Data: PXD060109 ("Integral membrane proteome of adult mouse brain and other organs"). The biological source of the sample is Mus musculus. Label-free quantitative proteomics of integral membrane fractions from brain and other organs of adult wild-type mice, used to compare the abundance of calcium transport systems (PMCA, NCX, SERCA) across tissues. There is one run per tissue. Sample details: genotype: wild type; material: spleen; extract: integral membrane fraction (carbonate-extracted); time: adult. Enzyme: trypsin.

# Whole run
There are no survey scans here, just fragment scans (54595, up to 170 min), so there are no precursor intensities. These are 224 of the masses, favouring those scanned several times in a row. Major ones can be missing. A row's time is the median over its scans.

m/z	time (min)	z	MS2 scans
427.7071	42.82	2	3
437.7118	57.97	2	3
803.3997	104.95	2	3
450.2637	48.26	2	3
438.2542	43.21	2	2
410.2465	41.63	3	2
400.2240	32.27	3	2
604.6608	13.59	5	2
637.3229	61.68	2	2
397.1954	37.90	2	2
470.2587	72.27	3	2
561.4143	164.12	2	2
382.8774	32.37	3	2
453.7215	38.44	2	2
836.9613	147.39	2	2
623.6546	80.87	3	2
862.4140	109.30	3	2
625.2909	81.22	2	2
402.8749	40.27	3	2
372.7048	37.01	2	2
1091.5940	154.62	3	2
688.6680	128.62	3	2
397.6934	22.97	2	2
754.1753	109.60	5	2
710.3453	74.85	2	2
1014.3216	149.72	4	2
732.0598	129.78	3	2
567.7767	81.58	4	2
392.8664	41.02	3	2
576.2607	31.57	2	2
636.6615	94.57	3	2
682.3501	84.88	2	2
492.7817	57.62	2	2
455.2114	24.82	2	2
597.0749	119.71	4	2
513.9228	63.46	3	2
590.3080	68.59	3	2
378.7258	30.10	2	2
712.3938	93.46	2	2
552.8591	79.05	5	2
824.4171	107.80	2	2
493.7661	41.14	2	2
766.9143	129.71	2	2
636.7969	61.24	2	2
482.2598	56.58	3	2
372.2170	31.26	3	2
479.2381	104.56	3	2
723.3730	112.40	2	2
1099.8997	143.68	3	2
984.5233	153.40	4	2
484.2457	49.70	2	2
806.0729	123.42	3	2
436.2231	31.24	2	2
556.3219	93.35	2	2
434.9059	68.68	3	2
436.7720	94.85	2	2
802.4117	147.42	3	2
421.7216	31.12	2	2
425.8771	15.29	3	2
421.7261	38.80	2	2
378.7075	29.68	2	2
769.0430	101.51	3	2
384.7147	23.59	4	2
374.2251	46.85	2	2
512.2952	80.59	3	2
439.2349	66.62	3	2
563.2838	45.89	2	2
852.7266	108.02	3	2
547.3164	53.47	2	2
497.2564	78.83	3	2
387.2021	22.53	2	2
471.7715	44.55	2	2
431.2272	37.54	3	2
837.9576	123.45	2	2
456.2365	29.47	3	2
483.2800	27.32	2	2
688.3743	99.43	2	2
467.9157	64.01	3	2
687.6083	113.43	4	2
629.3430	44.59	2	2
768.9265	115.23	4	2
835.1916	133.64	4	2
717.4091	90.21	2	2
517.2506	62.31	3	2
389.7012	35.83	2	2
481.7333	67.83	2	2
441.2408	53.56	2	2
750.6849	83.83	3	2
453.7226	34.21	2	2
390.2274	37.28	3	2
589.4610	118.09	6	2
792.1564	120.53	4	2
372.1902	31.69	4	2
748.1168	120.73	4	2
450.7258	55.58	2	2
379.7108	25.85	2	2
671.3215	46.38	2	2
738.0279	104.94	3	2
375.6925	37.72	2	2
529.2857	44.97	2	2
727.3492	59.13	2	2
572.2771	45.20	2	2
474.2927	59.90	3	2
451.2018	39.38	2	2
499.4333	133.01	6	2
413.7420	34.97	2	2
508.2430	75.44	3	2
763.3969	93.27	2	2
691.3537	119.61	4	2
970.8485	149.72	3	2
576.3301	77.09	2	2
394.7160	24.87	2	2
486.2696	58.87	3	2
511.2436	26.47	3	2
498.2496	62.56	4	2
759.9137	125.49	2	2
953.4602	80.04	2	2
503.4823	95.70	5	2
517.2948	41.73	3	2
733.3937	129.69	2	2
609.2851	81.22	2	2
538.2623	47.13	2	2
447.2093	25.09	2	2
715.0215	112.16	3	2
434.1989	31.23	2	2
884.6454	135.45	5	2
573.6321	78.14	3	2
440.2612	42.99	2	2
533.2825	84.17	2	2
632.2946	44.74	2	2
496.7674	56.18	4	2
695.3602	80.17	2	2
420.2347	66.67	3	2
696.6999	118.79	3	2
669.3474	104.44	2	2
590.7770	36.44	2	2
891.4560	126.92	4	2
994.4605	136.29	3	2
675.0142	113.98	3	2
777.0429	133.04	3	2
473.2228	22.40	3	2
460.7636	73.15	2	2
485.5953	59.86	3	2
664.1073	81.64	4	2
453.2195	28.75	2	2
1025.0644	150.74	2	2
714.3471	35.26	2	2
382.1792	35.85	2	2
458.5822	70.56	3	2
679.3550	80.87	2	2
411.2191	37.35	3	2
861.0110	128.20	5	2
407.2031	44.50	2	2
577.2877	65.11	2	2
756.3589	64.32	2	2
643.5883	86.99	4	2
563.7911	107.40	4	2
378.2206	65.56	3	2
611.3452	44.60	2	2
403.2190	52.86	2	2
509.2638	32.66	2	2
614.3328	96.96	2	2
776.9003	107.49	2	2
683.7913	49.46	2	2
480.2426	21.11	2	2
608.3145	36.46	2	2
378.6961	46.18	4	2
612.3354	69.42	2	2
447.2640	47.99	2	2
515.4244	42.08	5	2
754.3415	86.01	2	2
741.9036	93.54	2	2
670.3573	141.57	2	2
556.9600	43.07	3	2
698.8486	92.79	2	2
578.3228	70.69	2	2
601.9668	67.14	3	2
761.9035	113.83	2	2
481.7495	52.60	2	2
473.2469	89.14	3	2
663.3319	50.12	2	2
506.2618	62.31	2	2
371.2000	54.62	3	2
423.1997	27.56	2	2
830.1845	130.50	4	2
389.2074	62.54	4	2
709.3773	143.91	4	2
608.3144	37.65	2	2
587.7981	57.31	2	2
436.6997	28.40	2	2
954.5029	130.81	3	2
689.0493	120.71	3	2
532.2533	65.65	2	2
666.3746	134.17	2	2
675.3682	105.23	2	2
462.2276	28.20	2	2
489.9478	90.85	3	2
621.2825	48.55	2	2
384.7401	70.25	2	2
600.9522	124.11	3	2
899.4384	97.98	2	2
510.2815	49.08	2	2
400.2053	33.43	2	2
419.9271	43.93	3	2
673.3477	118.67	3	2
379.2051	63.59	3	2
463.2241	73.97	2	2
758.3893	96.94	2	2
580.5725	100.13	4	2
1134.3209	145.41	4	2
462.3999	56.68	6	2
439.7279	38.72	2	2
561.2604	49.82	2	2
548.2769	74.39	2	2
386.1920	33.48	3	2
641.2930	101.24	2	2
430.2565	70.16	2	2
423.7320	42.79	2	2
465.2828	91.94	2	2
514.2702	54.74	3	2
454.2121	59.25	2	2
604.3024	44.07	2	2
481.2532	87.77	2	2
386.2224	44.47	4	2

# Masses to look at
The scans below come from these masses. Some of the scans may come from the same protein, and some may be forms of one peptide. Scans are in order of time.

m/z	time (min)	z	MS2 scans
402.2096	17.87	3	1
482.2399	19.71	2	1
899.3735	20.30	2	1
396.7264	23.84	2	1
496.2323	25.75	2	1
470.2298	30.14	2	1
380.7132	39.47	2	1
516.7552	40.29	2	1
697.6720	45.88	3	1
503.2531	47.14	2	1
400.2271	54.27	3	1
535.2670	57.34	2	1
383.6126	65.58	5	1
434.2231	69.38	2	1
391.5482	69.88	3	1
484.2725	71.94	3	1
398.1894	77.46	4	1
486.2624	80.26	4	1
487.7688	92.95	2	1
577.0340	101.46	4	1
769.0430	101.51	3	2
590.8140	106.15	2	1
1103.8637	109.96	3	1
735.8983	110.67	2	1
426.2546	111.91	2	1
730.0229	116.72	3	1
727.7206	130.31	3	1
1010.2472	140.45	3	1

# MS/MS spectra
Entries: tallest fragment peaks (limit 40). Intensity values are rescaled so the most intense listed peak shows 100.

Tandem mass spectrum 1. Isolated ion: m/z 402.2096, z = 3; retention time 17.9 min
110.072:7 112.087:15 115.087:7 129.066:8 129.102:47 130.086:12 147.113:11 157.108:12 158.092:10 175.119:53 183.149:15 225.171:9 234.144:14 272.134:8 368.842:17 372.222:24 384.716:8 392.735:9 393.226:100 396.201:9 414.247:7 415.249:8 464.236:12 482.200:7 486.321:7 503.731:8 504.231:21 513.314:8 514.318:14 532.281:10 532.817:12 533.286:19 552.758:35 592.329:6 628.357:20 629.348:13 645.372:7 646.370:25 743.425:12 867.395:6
Labelled peaks: 147.113 is y1 +K | 234.144 is y2 +S | 464.236 is y4 +TE | 592.329 is y5 +K | 129.102 is y1-H2O | 130.086 is y1-NH3 | 482.200 is b4-H2O | 396.201 is prec-H2O 3+
Assignment: QQNELKTESK, fairly confident, 90%
Another precursor seems to contribute: RISGVNR, charge 2, m/z 401.24; its peaks: 175.119 is y1 | 414.247 is b4 | 513.314 is b5 | 532.281 is y5 | 645.372 is y6

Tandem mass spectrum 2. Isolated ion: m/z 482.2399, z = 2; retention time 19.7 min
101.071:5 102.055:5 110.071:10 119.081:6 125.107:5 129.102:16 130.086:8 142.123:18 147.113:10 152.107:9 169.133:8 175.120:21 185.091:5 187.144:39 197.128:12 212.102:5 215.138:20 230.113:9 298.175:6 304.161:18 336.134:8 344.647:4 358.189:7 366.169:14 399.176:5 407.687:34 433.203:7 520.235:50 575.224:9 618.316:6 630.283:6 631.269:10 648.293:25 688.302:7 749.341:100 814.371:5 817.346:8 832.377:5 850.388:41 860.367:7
Labelled peaks: 175.120 is y1 +R | 304.161 is y2 +E | 433.203 is y3 +E | 520.235 is y4 +S | 648.293 is y5 +Q | 749.341 is y6 +T | 850.388 is y7 +T | 215.138 is b2 +LT | 630.283 is y5-H2O | 631.269 is y5-NH3 | 366.169 is y6-H2O 2+ | 832.377 is y7-H2O | 197.128 is b2-H2O | 298.175 is b3-H2O | 187.144 is a2 | 212.102 is int TQ-H2O | 230.113 is int TQ | 101.071 is immonium Q | 102.055 is immonium E
Assignment: LTTQSEER, confident, 99%

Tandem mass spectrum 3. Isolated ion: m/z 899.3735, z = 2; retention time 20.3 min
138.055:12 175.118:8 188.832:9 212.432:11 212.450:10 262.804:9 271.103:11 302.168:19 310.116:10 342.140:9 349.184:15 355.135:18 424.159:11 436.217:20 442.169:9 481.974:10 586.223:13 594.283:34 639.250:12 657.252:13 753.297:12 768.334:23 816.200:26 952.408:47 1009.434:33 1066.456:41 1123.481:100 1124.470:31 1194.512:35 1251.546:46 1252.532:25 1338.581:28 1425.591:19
Labelled peaks: 175.118 is y1 +R | 349.184 is y3 +SS | 436.217 is y4 +S | 594.283 is y6 +GT | 768.334 is y7 +C[Propionamide] | 952.408 is y9 +PS | 1009.434 is y10 +G | 1066.456 is y11 +G | 1123.481 is y12 +G | 1194.512 is y13 +A | 1251.546 is y14 +G | 1338.581 is y15 +S | 1425.591 is y16 +S | 355.135 is b6-H2O | 442.169 is b7-H2O | 586.223 is b9-H2O | 657.252 is b10-H2O
Assignment: SGGGGGSSGAGGGPSC[Propionamide]GTSSSR, fairly confident, 90%

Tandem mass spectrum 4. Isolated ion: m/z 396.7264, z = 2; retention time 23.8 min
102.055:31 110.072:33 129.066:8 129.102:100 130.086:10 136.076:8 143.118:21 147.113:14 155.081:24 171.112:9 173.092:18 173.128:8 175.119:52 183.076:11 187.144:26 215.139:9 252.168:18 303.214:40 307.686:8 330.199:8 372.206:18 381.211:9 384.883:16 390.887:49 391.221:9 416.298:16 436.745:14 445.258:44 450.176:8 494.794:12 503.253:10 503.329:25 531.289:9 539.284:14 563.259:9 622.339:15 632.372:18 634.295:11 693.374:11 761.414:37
Labelled peaks: 147.113 is y1 +K | 622.339 is y6 | 693.374 is y7 +A | 171.112 is b2 +VA | 129.102 is y1-H2O | 130.086 is y1-NH3 | 143.118 is a2
Assignment: VASSLTSK, fairly confident, 90%
Another precursor seems to contribute: EAVKEESIKR, charge 3, m/z 396.89; its peaks: 175.119 is y1 | 303.214 is y2 | 416.298 is y3 | 503.329 is y4 | 632.372 is y5 | 761.414 is y6

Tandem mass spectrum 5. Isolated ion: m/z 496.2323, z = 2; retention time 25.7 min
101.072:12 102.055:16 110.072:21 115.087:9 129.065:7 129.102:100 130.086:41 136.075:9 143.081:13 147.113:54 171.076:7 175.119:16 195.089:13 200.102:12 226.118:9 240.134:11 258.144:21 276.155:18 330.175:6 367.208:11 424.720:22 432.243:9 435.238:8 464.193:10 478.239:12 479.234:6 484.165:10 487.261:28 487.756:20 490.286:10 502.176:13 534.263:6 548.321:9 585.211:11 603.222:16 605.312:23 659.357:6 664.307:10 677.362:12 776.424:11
Labelled peaks: 147.113 is y1 +K | 276.155 is y2 +E | 258.144 is b2 +KE | 129.102 is y1-H2O | 130.086 is y1-NH3 | 240.134 is b2-H2O | 102.055 is immonium E
Assignment: KEEEEAEK, tentative, 45%

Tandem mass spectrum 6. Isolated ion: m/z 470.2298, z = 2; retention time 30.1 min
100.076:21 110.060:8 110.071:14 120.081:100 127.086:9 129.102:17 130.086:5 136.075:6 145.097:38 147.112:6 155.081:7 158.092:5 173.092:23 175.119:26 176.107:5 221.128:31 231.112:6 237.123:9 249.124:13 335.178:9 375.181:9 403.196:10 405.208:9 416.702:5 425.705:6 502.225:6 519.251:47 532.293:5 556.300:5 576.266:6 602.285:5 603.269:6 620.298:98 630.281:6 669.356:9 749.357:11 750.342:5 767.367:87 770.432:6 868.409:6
Labelled peaks: 175.119 is y1 +R | 405.208 is y3 +TE | 519.251 is y4 +N | 620.298 is y5 +T | 767.367 is y6 +F | 868.409 is y7 +T | 173.092 is b2 +AT | 158.092 is y1-NH3 | 502.225 is y4-NH3 | 602.285 is y5-H2O | 603.269 is y5-NH3 | 749.357 is y6-H2O | 750.342 is y6-NH3 | 375.181 is y6-H2O 2+ | 425.705 is y7-H2O 2+ | 155.081 is b2-H2O | 403.196 is b4-H2O | 145.097 is a2 | 221.128 is int TF-CO | 231.112 is int TF-H2O | 249.124 is int TF | 120.081 is immonium F
Assignment: ATFTNTER, confident, 99%

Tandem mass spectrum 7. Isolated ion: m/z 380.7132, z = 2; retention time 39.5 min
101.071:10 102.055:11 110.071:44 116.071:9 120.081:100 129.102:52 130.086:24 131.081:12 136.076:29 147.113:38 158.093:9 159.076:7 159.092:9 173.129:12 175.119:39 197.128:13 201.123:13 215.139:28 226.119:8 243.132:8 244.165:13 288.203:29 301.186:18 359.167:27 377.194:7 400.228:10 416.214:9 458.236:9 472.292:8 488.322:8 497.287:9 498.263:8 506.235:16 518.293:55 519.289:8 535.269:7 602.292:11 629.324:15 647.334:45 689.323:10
Labelled peaks: 147.113 is y1 +K | 244.165 is y2 +P | 647.334 is y6 | 215.139 is b2 +LT | 416.214 is b4 +NS | 129.102 is y1-H2O | 130.086 is y1-NH3 | 629.324 is y6-H2O | 197.128 is b2-H2O | 301.186 is a3
Assignment: LTNSTPK, tentative, 45% / ITNSTPK, tentative, 45%

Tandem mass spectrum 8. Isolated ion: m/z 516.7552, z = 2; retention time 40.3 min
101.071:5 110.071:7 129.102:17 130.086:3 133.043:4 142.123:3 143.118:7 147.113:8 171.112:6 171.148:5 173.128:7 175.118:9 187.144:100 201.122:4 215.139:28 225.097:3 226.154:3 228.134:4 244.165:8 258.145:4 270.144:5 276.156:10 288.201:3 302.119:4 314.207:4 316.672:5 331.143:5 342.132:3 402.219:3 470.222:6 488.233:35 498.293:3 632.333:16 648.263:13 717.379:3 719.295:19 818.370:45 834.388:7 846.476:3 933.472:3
Labelled peaks: 147.113 is y1 +K | 276.156 is y2 +E | 488.233 is y4 +PD | 648.263 is y5 +C[Carbamidomethyl] | 719.295 is y6 +A | 818.370 is y7 +V | 215.139 is b2 +TI | 314.207 is b3 +V | 129.102 is y1-H2O | 130.086 is y1-NH3 | 258.145 is y2-H2O | 470.222 is y4-H2O | 187.144 is a2 | 143.118 is int VA-CO | 171.112 is int VA | 331.143 is int VAC[Carbamidomethyl] | 342.132 is int PDE | 133.043 is immonium C(cam)
Assignment: TIVAC[Carbamidomethyl]PDEK, confident, 99%

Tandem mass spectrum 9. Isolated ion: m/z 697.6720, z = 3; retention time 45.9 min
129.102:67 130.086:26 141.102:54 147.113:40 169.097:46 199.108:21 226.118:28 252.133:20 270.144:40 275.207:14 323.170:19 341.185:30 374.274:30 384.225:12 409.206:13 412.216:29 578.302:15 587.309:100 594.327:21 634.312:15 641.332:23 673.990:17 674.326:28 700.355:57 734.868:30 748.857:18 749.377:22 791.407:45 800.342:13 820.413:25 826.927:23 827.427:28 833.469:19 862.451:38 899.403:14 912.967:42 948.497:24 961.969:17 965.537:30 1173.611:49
Labelled peaks: none made
Assignment: none found

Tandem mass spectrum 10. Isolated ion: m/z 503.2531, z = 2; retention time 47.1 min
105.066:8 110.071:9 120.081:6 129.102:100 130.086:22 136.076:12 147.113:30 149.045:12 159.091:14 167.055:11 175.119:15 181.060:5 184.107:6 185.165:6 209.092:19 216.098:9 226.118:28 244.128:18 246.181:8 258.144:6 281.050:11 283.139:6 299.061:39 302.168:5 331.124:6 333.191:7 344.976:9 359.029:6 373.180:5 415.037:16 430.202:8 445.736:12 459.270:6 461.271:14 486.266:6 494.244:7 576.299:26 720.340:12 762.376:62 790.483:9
Labelled peaks: 147.113 is y1 +K | 246.181 is y2 +V | 461.271 is y5 +GSA | 576.299 is y6 +D | 762.376 is y7 +W | 445.736 is y8 2+ +K | 244.128 is b2 +DK | 430.202 is b3 +W | 129.102 is y1-H2O | 130.086 is y1-NH3 | 373.180 is y7-NH3 2+ | 226.118 is b2-H2O | 494.244 is prec-H2O 2+ | 216.098 is int GSA | 258.144 is int SAV | 331.124 is int DGSA | 159.091 is immonium W
Assignment: DKWDGSAVK, confident, 99%

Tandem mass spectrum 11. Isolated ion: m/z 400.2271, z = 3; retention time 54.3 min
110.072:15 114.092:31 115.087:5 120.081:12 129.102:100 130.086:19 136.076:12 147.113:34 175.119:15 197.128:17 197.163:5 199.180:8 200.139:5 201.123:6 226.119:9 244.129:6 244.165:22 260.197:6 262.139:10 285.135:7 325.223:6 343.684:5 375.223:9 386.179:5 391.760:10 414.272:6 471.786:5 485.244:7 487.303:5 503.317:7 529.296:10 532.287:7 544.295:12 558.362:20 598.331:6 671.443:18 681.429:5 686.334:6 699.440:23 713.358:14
Labelled peaks: 147.113 is y1 +K | 262.139 is y2 +D | 375.223 is y3 +I | 503.317 is y4 +K | 699.440 is y6 +PV | 414.272 is y7 2+ +K | 471.786 is y8 2+ +D | 529.296 is y9 2+ +D | 129.102 is y1-H2O | 130.086 is y1-NH3 | 244.129 is y2-H2O | 681.429 is y6-H2O | 114.092 is a1 | 325.223 is int KPV
Assignment: [Formyl]-IDDKPVKIDK, fairly confident, 90%

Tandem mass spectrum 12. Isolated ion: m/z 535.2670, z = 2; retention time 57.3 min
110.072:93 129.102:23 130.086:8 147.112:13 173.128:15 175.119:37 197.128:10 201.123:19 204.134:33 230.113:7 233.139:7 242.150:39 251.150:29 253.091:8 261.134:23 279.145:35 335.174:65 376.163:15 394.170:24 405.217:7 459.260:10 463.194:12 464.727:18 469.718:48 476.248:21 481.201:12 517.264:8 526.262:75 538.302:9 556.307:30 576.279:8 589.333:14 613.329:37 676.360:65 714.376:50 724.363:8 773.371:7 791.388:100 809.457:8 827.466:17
Labelled peaks: 175.119 is y1 +R | 476.248 is y4 +ATE | 589.333 is y5 +L | 676.360 is y6 +S | 791.388 is y7 +D | 464.727 is y8 2+ +H | 279.145 is b2 +[Formyl]-LH | 394.170 is b3 +D | 481.201 is b4 +S | 230.113 is y4-NH3 2+ | 773.371 is y7-H2O | 261.134 is b2-H2O | 376.163 is b3-H2O | 463.194 is b4-H2O | 576.279 is b5-H2O | 251.150 is a2 | 526.262 is prec-H2O 2+ | 173.128 is int SL-CO | 201.123 is int SL | 253.091 is int HD | 110.072 is immonium H
Assignment: [Formyl]-LHDSLATER, fairly confident, 90%

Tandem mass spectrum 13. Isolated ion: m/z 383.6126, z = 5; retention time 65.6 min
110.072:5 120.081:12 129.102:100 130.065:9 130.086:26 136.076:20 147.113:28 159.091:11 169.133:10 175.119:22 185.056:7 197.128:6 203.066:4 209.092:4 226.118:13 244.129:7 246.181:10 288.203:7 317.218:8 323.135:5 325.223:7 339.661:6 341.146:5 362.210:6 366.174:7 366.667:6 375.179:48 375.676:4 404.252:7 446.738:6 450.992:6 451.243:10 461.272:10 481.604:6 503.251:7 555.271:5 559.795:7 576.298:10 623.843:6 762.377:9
Relative to scan 10, the neutral mass is about 908.53 Da heavier. Shared peaks include that scan's y1, y2, y5, y6 and y7.
Labelled peaks: 147.113 is y1 +K | 246.181 is y2 +V | 317.218 is y3 +A | 404.252 is y4 +S | 461.272 is y5 +G | 576.298 is y6 +D | 762.377 is y7 +W | 503.251 is y9 2+ +DK | 559.795 is y10 2+ +I | 623.843 is y11 2+ +K | 481.604 is y13 3+ +PV | 129.102 is y1-H2O | 130.086 is y1-NH3 | 325.223 is int KPV | 159.091 is immonium W
Assignment: IDDKPVKIDKWDGSAVK, confident, 99%

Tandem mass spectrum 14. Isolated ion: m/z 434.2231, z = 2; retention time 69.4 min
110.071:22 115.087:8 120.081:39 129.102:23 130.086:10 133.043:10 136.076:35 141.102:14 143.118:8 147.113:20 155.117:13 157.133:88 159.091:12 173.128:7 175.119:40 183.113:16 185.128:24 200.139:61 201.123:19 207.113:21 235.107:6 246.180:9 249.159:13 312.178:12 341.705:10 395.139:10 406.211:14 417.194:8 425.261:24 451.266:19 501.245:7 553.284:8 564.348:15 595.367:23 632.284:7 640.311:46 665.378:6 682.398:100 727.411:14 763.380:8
Labelled peaks: 147.113 is y1 +K | 246.180 is y2 +V | 406.211 is y3 +C[Carbamidomethyl] | 553.284 is y4 +F | 640.311 is y5 +S | 129.102 is y1-H2O | 130.086 is y1-NH3 | 200.139 is a2 | 395.139 is int SFC[Carbamidomethyl] | 120.081 is immonium F | 133.043 is immonium C(cam)
Assignment: NISFC[Carbamidomethyl]VK, confident, 99%

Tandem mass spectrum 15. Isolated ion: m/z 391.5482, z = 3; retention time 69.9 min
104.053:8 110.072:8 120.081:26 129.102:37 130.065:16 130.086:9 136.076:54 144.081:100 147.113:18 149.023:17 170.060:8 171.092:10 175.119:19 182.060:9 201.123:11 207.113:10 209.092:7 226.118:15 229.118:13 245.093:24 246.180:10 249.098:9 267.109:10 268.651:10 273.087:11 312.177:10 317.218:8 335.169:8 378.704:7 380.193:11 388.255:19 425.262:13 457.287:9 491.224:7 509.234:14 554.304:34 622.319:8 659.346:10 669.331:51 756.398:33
Labelled peaks: 147.113 is y1 +K | 246.180 is y2 +V | 317.218 is y3 +A | 388.255 is y4 +A | 267.109 is b2 +EH | 380.193 is b3 +L | 509.234 is b4 +E | 622.319 is b5 +L | 129.102 is y1-H2O | 130.086 is y1-NH3 | 249.098 is b2-H2O | 491.224 is b4-H2O | 110.072 is immonium H | 136.076 is immonium Y
Assignment: EHLELYAAVK, confident, 99%

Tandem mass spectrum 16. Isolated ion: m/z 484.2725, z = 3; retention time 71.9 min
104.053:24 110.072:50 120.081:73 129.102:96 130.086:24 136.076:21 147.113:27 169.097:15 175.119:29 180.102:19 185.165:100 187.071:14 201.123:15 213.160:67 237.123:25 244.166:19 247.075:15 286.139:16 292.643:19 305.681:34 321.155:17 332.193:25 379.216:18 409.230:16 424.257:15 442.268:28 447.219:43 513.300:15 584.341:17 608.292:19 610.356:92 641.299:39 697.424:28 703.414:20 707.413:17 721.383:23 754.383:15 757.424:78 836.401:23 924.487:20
Labelled peaks: 147.113 is y1 +K | 332.193 is y4 +GAG | 447.219 is y5 +N[Deamidated] | 292.643 is y6 2+ +H | 641.299 is y7 +G | 321.155 is y7 2+ | 754.383 is y8 +L | 924.487 is y10 +GL | 584.341 is b6 | 697.424 is b7 +L | 129.102 is y1-H2O | 130.086 is y1-NH3 | 169.097 is b2-NH3 | 286.139 is int GEV | 110.072 is immonium H
Assignment: KGEVLGLLGHN[Deamidated]GAGK, confident, 98%

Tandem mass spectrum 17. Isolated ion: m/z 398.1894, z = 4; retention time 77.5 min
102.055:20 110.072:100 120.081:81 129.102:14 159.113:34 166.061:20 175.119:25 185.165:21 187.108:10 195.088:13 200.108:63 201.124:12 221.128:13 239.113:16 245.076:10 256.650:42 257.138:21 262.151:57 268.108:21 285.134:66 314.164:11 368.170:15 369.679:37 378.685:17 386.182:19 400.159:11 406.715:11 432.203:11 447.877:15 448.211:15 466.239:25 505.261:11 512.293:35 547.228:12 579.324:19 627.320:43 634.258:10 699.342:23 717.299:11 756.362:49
Labelled peaks: 175.119 is y1 +R | 262.151 is y2 +S | 200.108 is y3 2+ +H | 512.293 is y4 +I | 256.650 is y4 2+ | 627.320 is y5 +D | 314.164 is y5 2+ | 756.362 is y6 +E | 378.685 is y6 2+ | 447.877 is y11 3+ | 386.182 is b3 +TFH | 369.679 is y6-H2O 2+ | 368.170 is b3-H2O | 717.299 is b6-H2O | 221.128 is a2 | 159.113 is int SV-CO | 187.108 is int SV | 245.076 is int ED | 257.138 is int FH-CO | 285.134 is int FH | 400.159 is int HFD | 432.203 is int FHF | 547.228 is int FHFD | 102.055 is immonium E | 110.072 is immonium H | 120.081 is immonium F | 448.211 is y11 3+ 13C
Assignment: TFHFDSVEDIHSR, confident, 99%

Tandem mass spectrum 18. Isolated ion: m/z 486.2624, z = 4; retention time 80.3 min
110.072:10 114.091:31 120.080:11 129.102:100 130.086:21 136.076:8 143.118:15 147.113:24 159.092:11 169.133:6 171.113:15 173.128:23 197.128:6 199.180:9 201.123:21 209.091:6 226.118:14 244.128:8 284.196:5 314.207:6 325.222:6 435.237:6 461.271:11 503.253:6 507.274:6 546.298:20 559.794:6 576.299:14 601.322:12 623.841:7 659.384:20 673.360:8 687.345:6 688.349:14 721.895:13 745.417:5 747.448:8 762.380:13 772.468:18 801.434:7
Against scan 13, this peptide measures about 27.99 Da heavier. The peaks in common include scan 13's y1, y5, y6, y7, y9 2+, y10 2+ and y11 2+.
Labelled peaks: 147.113 is y1 +K | 461.271 is y5 | 576.299 is y6 +D | 762.380 is y7 +W | 503.253 is y9 2+ +DK | 559.794 is y10 2+ +I | 623.841 is y11 2+ +K | 721.895 is y13 2+ +PV | 129.102 is y1-H2O | 130.086 is y1-NH3 | 114.091 is a1 | 325.222 is int KPV | 159.092 is immonium W
Assignment: [Formyl]-IDDKPVKIDKWDGSAVK, leaning, 75% / IDDK[Formyl]PVKIDKWDGSAVK, doubtful, 5%

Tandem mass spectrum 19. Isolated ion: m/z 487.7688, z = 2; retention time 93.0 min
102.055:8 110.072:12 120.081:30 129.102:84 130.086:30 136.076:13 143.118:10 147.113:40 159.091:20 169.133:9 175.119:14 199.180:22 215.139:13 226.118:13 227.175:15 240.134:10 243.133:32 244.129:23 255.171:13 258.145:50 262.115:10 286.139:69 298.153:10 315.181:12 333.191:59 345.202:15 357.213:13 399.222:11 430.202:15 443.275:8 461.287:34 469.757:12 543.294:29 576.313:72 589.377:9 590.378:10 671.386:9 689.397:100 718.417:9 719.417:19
Labelled peaks: 147.113 is y1 +K | 333.191 is y2 +W | 461.287 is y3 +K | 576.313 is y4 +D | 689.397 is y5 +L | 345.202 is y5 2+ | 286.139 is b3 +[Formyl]-SGL | 399.222 is b4 +L | 129.102 is y1-H2O | 130.086 is y1-NH3 | 315.181 is y2-H2O | 443.275 is y3-H2O | 671.386 is y5-H2O | 258.145 is a3 | 199.180 is int LL-CO | 227.175 is int LL | 244.129 is int DK | 357.213 is int LDK | 543.294 is int LDKW | 159.091 is immonium W
Assignment: [Formyl]-SGLLDKWK, fairly confident, 85%

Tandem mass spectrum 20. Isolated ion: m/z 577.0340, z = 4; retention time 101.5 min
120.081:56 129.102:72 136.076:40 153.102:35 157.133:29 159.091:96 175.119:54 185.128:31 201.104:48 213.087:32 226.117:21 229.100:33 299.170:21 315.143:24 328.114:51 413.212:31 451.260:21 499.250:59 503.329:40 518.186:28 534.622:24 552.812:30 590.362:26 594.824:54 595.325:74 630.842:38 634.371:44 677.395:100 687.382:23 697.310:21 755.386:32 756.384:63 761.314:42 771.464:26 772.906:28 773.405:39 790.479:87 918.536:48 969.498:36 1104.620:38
Labelled peaks: 175.119 is y1 +R | 503.329 is y4 +SLK | 590.362 is y5 +S | 677.395 is y6 +S | 790.479 is y7 +L | 918.536 is y8 +Q | 1104.620 is y9 +W | 552.812 is y9 2+ | 772.906 is y13 2+ | 499.250 is b5 | 761.314 is b7 +M[Oxidation]D | 451.260 is y8-NH3 2+ | 226.117 is b2-H2O | 213.087 is int DP | 315.143 is int WQ | 328.114 is int DPD | 159.091 is immonium W | 773.405 is y13 2+ 13C
Assignment: KDPTGM[Oxidation]DPDDIWQLSSSLKR, fairly confident, 90%

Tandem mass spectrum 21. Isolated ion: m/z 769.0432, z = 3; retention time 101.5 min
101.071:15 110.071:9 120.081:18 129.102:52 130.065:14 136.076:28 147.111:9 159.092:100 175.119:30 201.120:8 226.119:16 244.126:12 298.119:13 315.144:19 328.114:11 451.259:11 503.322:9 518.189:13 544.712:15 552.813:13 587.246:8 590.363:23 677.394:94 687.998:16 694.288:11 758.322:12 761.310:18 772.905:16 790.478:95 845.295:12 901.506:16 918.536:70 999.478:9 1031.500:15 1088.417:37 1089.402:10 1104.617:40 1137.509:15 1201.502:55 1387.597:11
Same neutral mass as scan 20, in a different charge state and at about the same time. Shared peaks include that scan's y4, y5, y6, y7, y8, y9, y9 2+ and y13 2+.
Labelled peaks: 175.119 is y1 +R | 503.322 is y4 +SLK | 590.363 is y5 +S | 677.394 is y6 +S | 790.478 is y7 +L | 918.536 is y8 +Q | 1104.617 is y9 +W | 552.813 is y9 2+ | 772.905 is y13 2+ | 1031.500 is y18 2+ | 687.998 is y18 3+ | 244.126 is b2 +KD | 761.310 is b7 | 1088.417 is b10 +PDD | 544.712 is b10 2+ | 1201.502 is b11 +I | 1387.597 is b12 +W | 694.288 is b12 2+ | 758.322 is b13 2+ +Q | 901.506 is y8-NH3 | 451.259 is y8-NH3 2+ | 226.119 is b2-H2O | 1137.509 is b11-CH4SO | 315.144 is int WQ | 328.114 is int DPD | 518.189 is int PTGM[Oxidation]D | 101.071 is immonium Q | 159.092 is immonium W
Assignment: KDPTGM[Oxidation]DPDDIWQLSSSLKR, confident, 99%

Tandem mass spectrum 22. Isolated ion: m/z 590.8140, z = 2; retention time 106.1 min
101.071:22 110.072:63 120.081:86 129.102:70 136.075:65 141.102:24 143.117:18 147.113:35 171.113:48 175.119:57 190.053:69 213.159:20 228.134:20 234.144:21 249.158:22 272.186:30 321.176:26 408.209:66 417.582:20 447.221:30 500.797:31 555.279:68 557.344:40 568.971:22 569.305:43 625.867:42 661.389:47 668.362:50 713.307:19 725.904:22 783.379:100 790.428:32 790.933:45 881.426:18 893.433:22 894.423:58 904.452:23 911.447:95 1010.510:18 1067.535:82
Labelled peaks: 147.113 is y1 +K | 234.144 is y2 +S | 321.176 is y3 +S | 408.209 is y4 +S | 555.279 is y5 +F | 668.362 is y6 +L | 783.379 is y7 +D | 911.447 is y8 +Q | 1010.510 is y9 +V | 1067.535 is y10 +G | 171.113 is b2 +LG | 129.102 is y1-H2O | 893.433 is y8-H2O | 894.423 is y8-NH3 | 447.221 is y8-H2O 2+ | 143.117 is a2 | 228.134 is int VQ | 101.071 is immonium Q | 120.081 is immonium F
Assignment: LGVQDLFSSSK, confident, 99%

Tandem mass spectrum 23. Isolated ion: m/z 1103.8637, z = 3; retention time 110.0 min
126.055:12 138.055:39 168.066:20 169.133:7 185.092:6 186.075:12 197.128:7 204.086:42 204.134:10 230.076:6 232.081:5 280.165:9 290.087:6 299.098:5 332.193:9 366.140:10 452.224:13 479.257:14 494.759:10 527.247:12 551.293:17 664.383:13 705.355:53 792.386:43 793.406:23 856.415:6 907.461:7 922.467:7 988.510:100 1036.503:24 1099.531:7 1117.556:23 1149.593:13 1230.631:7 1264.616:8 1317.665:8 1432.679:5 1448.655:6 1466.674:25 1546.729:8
Labelled peaks: 204.134 is y2 +GK | 332.193 is y3 +Q | 479.257 is y4 +F | 705.355 is y6 +PE | 792.386 is y7 +S | 988.510 is y9 +PV | 494.759 is y9 2+ | 1117.556 is y10 +E | 1230.631 is y11 +L | 1317.665 is y12 +S | 1432.679 is y13 +D | 1546.729 is y14 +N | 452.224 is b5 | 551.293 is b6 +V | 664.383 is b7 +L | 907.461 is b9 +EN | 1036.503 is b10 +E | 1149.593 is b11 +I | 1264.616 is b12 +D | 1466.674 is b14 +SD | 1099.531 is y10-H2O | 1448.655 is b14-H2O | 169.133 is int PV-CO | 185.092 is int PS | 197.128 is int PV | 230.076 is int ND | 527.247 is int PSLND
Assignment: GASHVVLENEIDSDPSLNDSLEPVSPEFQGK, confident, 99%

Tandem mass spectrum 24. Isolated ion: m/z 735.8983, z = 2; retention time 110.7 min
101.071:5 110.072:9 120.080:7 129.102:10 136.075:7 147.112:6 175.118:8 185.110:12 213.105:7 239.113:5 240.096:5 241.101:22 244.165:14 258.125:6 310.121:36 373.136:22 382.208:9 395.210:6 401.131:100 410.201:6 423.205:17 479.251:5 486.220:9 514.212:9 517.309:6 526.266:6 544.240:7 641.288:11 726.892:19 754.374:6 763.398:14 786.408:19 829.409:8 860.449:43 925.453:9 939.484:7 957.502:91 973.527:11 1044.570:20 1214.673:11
Labelled peaks: 175.118 is y1 +R | 517.309 is y5 | 860.449 is y8 +DLD | 973.527 is y9 +L | 1044.570 is y10 +A | 1214.673 is y12 +GI | 239.113 is b2-H2O | 240.096 is b2-NH3 | 410.201 is b4-NH3 | 101.071 is a1 | 726.892 is prec-H2O 2+
Assignment: QQGIALDLDALGTR, fairly confident, 90%

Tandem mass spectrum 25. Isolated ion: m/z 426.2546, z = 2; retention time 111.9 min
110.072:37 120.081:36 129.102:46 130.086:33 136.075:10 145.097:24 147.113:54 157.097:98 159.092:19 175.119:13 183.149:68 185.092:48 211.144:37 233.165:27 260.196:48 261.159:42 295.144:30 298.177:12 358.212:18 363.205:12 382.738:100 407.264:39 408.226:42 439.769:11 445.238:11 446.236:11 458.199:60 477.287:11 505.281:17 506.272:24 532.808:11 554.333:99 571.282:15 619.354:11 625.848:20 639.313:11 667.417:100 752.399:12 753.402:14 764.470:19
Labelled peaks: 147.113 is y1 +K | 260.196 is y2 +L | 407.264 is y3 +F | 554.333 is y4 +F | 667.417 is y5 +L | 764.470 is y6 +P | 382.738 is y6 2+ | 185.092 is b2 +SP | 298.177 is b3 +L | 129.102 is y1-H2O | 130.086 is y1-NH3 | 157.097 is a2 | 183.149 is int PL-CO | 211.144 is int PL | 233.165 is int LF-CO | 261.159 is int LF | 295.144 is int FF | 358.212 is int PLF | 408.226 is int LFF | 505.281 is int PLFF | 120.081 is immonium F
Assignment: SPLFFLK, confident, 99%

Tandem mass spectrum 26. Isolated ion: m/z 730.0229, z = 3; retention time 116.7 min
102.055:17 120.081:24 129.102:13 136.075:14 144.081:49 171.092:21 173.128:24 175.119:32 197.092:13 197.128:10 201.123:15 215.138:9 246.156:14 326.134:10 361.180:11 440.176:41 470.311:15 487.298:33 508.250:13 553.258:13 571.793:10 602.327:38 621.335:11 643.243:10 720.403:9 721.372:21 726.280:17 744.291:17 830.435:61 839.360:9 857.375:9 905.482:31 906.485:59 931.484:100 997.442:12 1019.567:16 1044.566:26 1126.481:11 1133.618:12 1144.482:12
Labelled peaks: none made
Assignment: no peptide assigned

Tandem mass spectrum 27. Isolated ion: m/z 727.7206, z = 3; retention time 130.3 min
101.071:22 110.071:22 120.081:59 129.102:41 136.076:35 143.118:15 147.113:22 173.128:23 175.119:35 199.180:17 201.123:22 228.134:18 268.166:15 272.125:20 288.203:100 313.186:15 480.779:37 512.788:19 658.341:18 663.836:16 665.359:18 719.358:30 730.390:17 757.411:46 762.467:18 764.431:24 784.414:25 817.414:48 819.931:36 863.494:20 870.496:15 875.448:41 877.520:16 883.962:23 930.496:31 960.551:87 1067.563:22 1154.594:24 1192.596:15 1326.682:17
Labelled peaks: 147.113 is y1 +K | 863.494 is y8 | 960.551 is y9 +P | 480.779 is y9 2+ | 129.102 is y1-H2O | 665.359 is y13-NH3 2+ | 272.125 is b3-H2O | 817.414 is b8-H2O | 101.071 is immonium Q | 120.081 is immonium F
Assignment: STTISMITGDTIPTAGQVFLK, tentative, 60%

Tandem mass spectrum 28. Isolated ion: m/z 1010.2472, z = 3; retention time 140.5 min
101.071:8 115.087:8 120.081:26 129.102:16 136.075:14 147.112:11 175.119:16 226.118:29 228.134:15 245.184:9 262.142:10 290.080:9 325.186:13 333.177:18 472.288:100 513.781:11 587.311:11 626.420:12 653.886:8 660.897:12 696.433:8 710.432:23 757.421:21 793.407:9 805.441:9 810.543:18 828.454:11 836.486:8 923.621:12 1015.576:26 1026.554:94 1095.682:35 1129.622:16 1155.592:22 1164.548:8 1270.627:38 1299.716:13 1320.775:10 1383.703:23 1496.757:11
Labelled peaks: 175.119 is y1 +R | 472.288 is y4 +PLS | 587.311 is y5 +D | 757.421 is y7 +GL | 828.454 is y8 +A | 1026.554 is y10 +PT | 513.781 is y10 2+ | 1155.592 is y11 +E | 1270.627 is y12 +D | 1383.703 is y13 +L | 805.441 is y15 2+ +LL | 626.420 is b6 | 810.543 is b8 +AI | 923.621 is b9 +L | 1095.682 is b11 +GD | 1320.775 is b13 +PQ | 660.897 is b13 2+ | 710.432 is b14 2+ +V | 228.134 is y4-NH3 2+ | 226.118 is int PQ | 325.186 is int PQV | 101.071 is immonium Q
Assignment: KLTLGIAILGDPQVLLLDEPTAGLDPLSR, confident, 99%

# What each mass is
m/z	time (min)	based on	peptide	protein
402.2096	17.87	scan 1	QQNELKTESK	Scnm1
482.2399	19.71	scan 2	LTTQSEER	Abca9
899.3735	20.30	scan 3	SGGGGGSSGAGGGPSC[Propionamide]GTSSSR	Spcs2
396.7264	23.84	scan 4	VASSLTSK	Fyb1
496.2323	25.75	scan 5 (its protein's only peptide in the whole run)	KEEEEAEK (only a guess)	Slc4a8, if the peptide is right (rests on one peptide)
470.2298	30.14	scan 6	ATFTNTER	Abca9
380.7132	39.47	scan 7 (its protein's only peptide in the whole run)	LTNSTPK (I or L uncertain)	Ahctf1 (or a close relative) (rests on one peptide)
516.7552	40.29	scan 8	TIVAC[Carbamidomethyl]PDEK	Abca9
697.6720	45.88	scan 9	not assigned	-
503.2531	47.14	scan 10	DKWDGSAVK	Spcs2
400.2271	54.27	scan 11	[Formyl]-IDDKPVKIDK	Spcs2
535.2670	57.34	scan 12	[Formyl]-LHDSLATER	Spcs2
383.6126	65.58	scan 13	IDDKPVKIDKWDGSAVK	Spcs2
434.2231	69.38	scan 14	NISFC[Carbamidomethyl]VK	Abca9
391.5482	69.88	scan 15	EHLELYAAVK	Abca9 (or a close relative)
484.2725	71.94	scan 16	KGEVLGLLGHN[Deamidated]GAGK	Abca9
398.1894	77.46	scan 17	TFHFDSVEDIHSR	Serpinb1a
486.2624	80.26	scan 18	[Formyl]-IDDKPVKIDKWDGSAVK (site uncertain)	Spcs2
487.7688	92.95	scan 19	[Formyl]-SGLLDKWK	Spcs2
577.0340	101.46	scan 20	KDPTGM[Oxidation]DPDDIWQLSSSLKR	Spcs2
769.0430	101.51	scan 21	KDPTGM[Oxidation]DPDDIWQLSSSLKR	Spcs2
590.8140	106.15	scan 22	LGVQDLFSSSK	Serpinb1a (or a close relative)
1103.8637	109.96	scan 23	GASHVVLENEIDSDPSLNDSLEPVSPEFQGK	Abca9
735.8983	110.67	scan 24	QQGIALDLDALGTR	Abca9
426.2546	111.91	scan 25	SPLFFLK	Abca9 (or a close relative)
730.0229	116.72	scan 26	not assigned	-
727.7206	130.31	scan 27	STTISMITGDTIPTAGQVFLK (uncertain)	Abca9, if the peptide is right
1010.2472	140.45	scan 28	KLTLGIAILGDPQVLLLDEPTAGLDPLSR	Abca9

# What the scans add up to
- Scans 2, 6, 8, 14, 15, 16, 23, 24, 25 and 28: 10 peptides of ATP-binding cassette sub-family A member 9 (Abca9, Q8K449). These scans cover residues 104-112, 433-439, 448-478, 625-653, 739-746, 934-947, 1310-1331, 1380-1389 and 1464-1471 of its 1623 residues. 2 of the peptides could also come from a close relative. Scan 27 may belong here too.
- Scans 3, 10, 11, 12, 13, 18, 19, 20 and 21: 7 peptides of Signal peptidase complex subunit 2 (Spcs2, Q9CYN2). These scans cover residues 11-57, 146-165 and 215-223 of its 226 residues.
- Scans 17 and 22: 2 peptides of Leukocyte elastase inhibitor A (Serpinb1a, Q9D154). These scans cover residues 57-69 and 291-301 of its 379 residues. 1 of the peptides could also come from a close relative.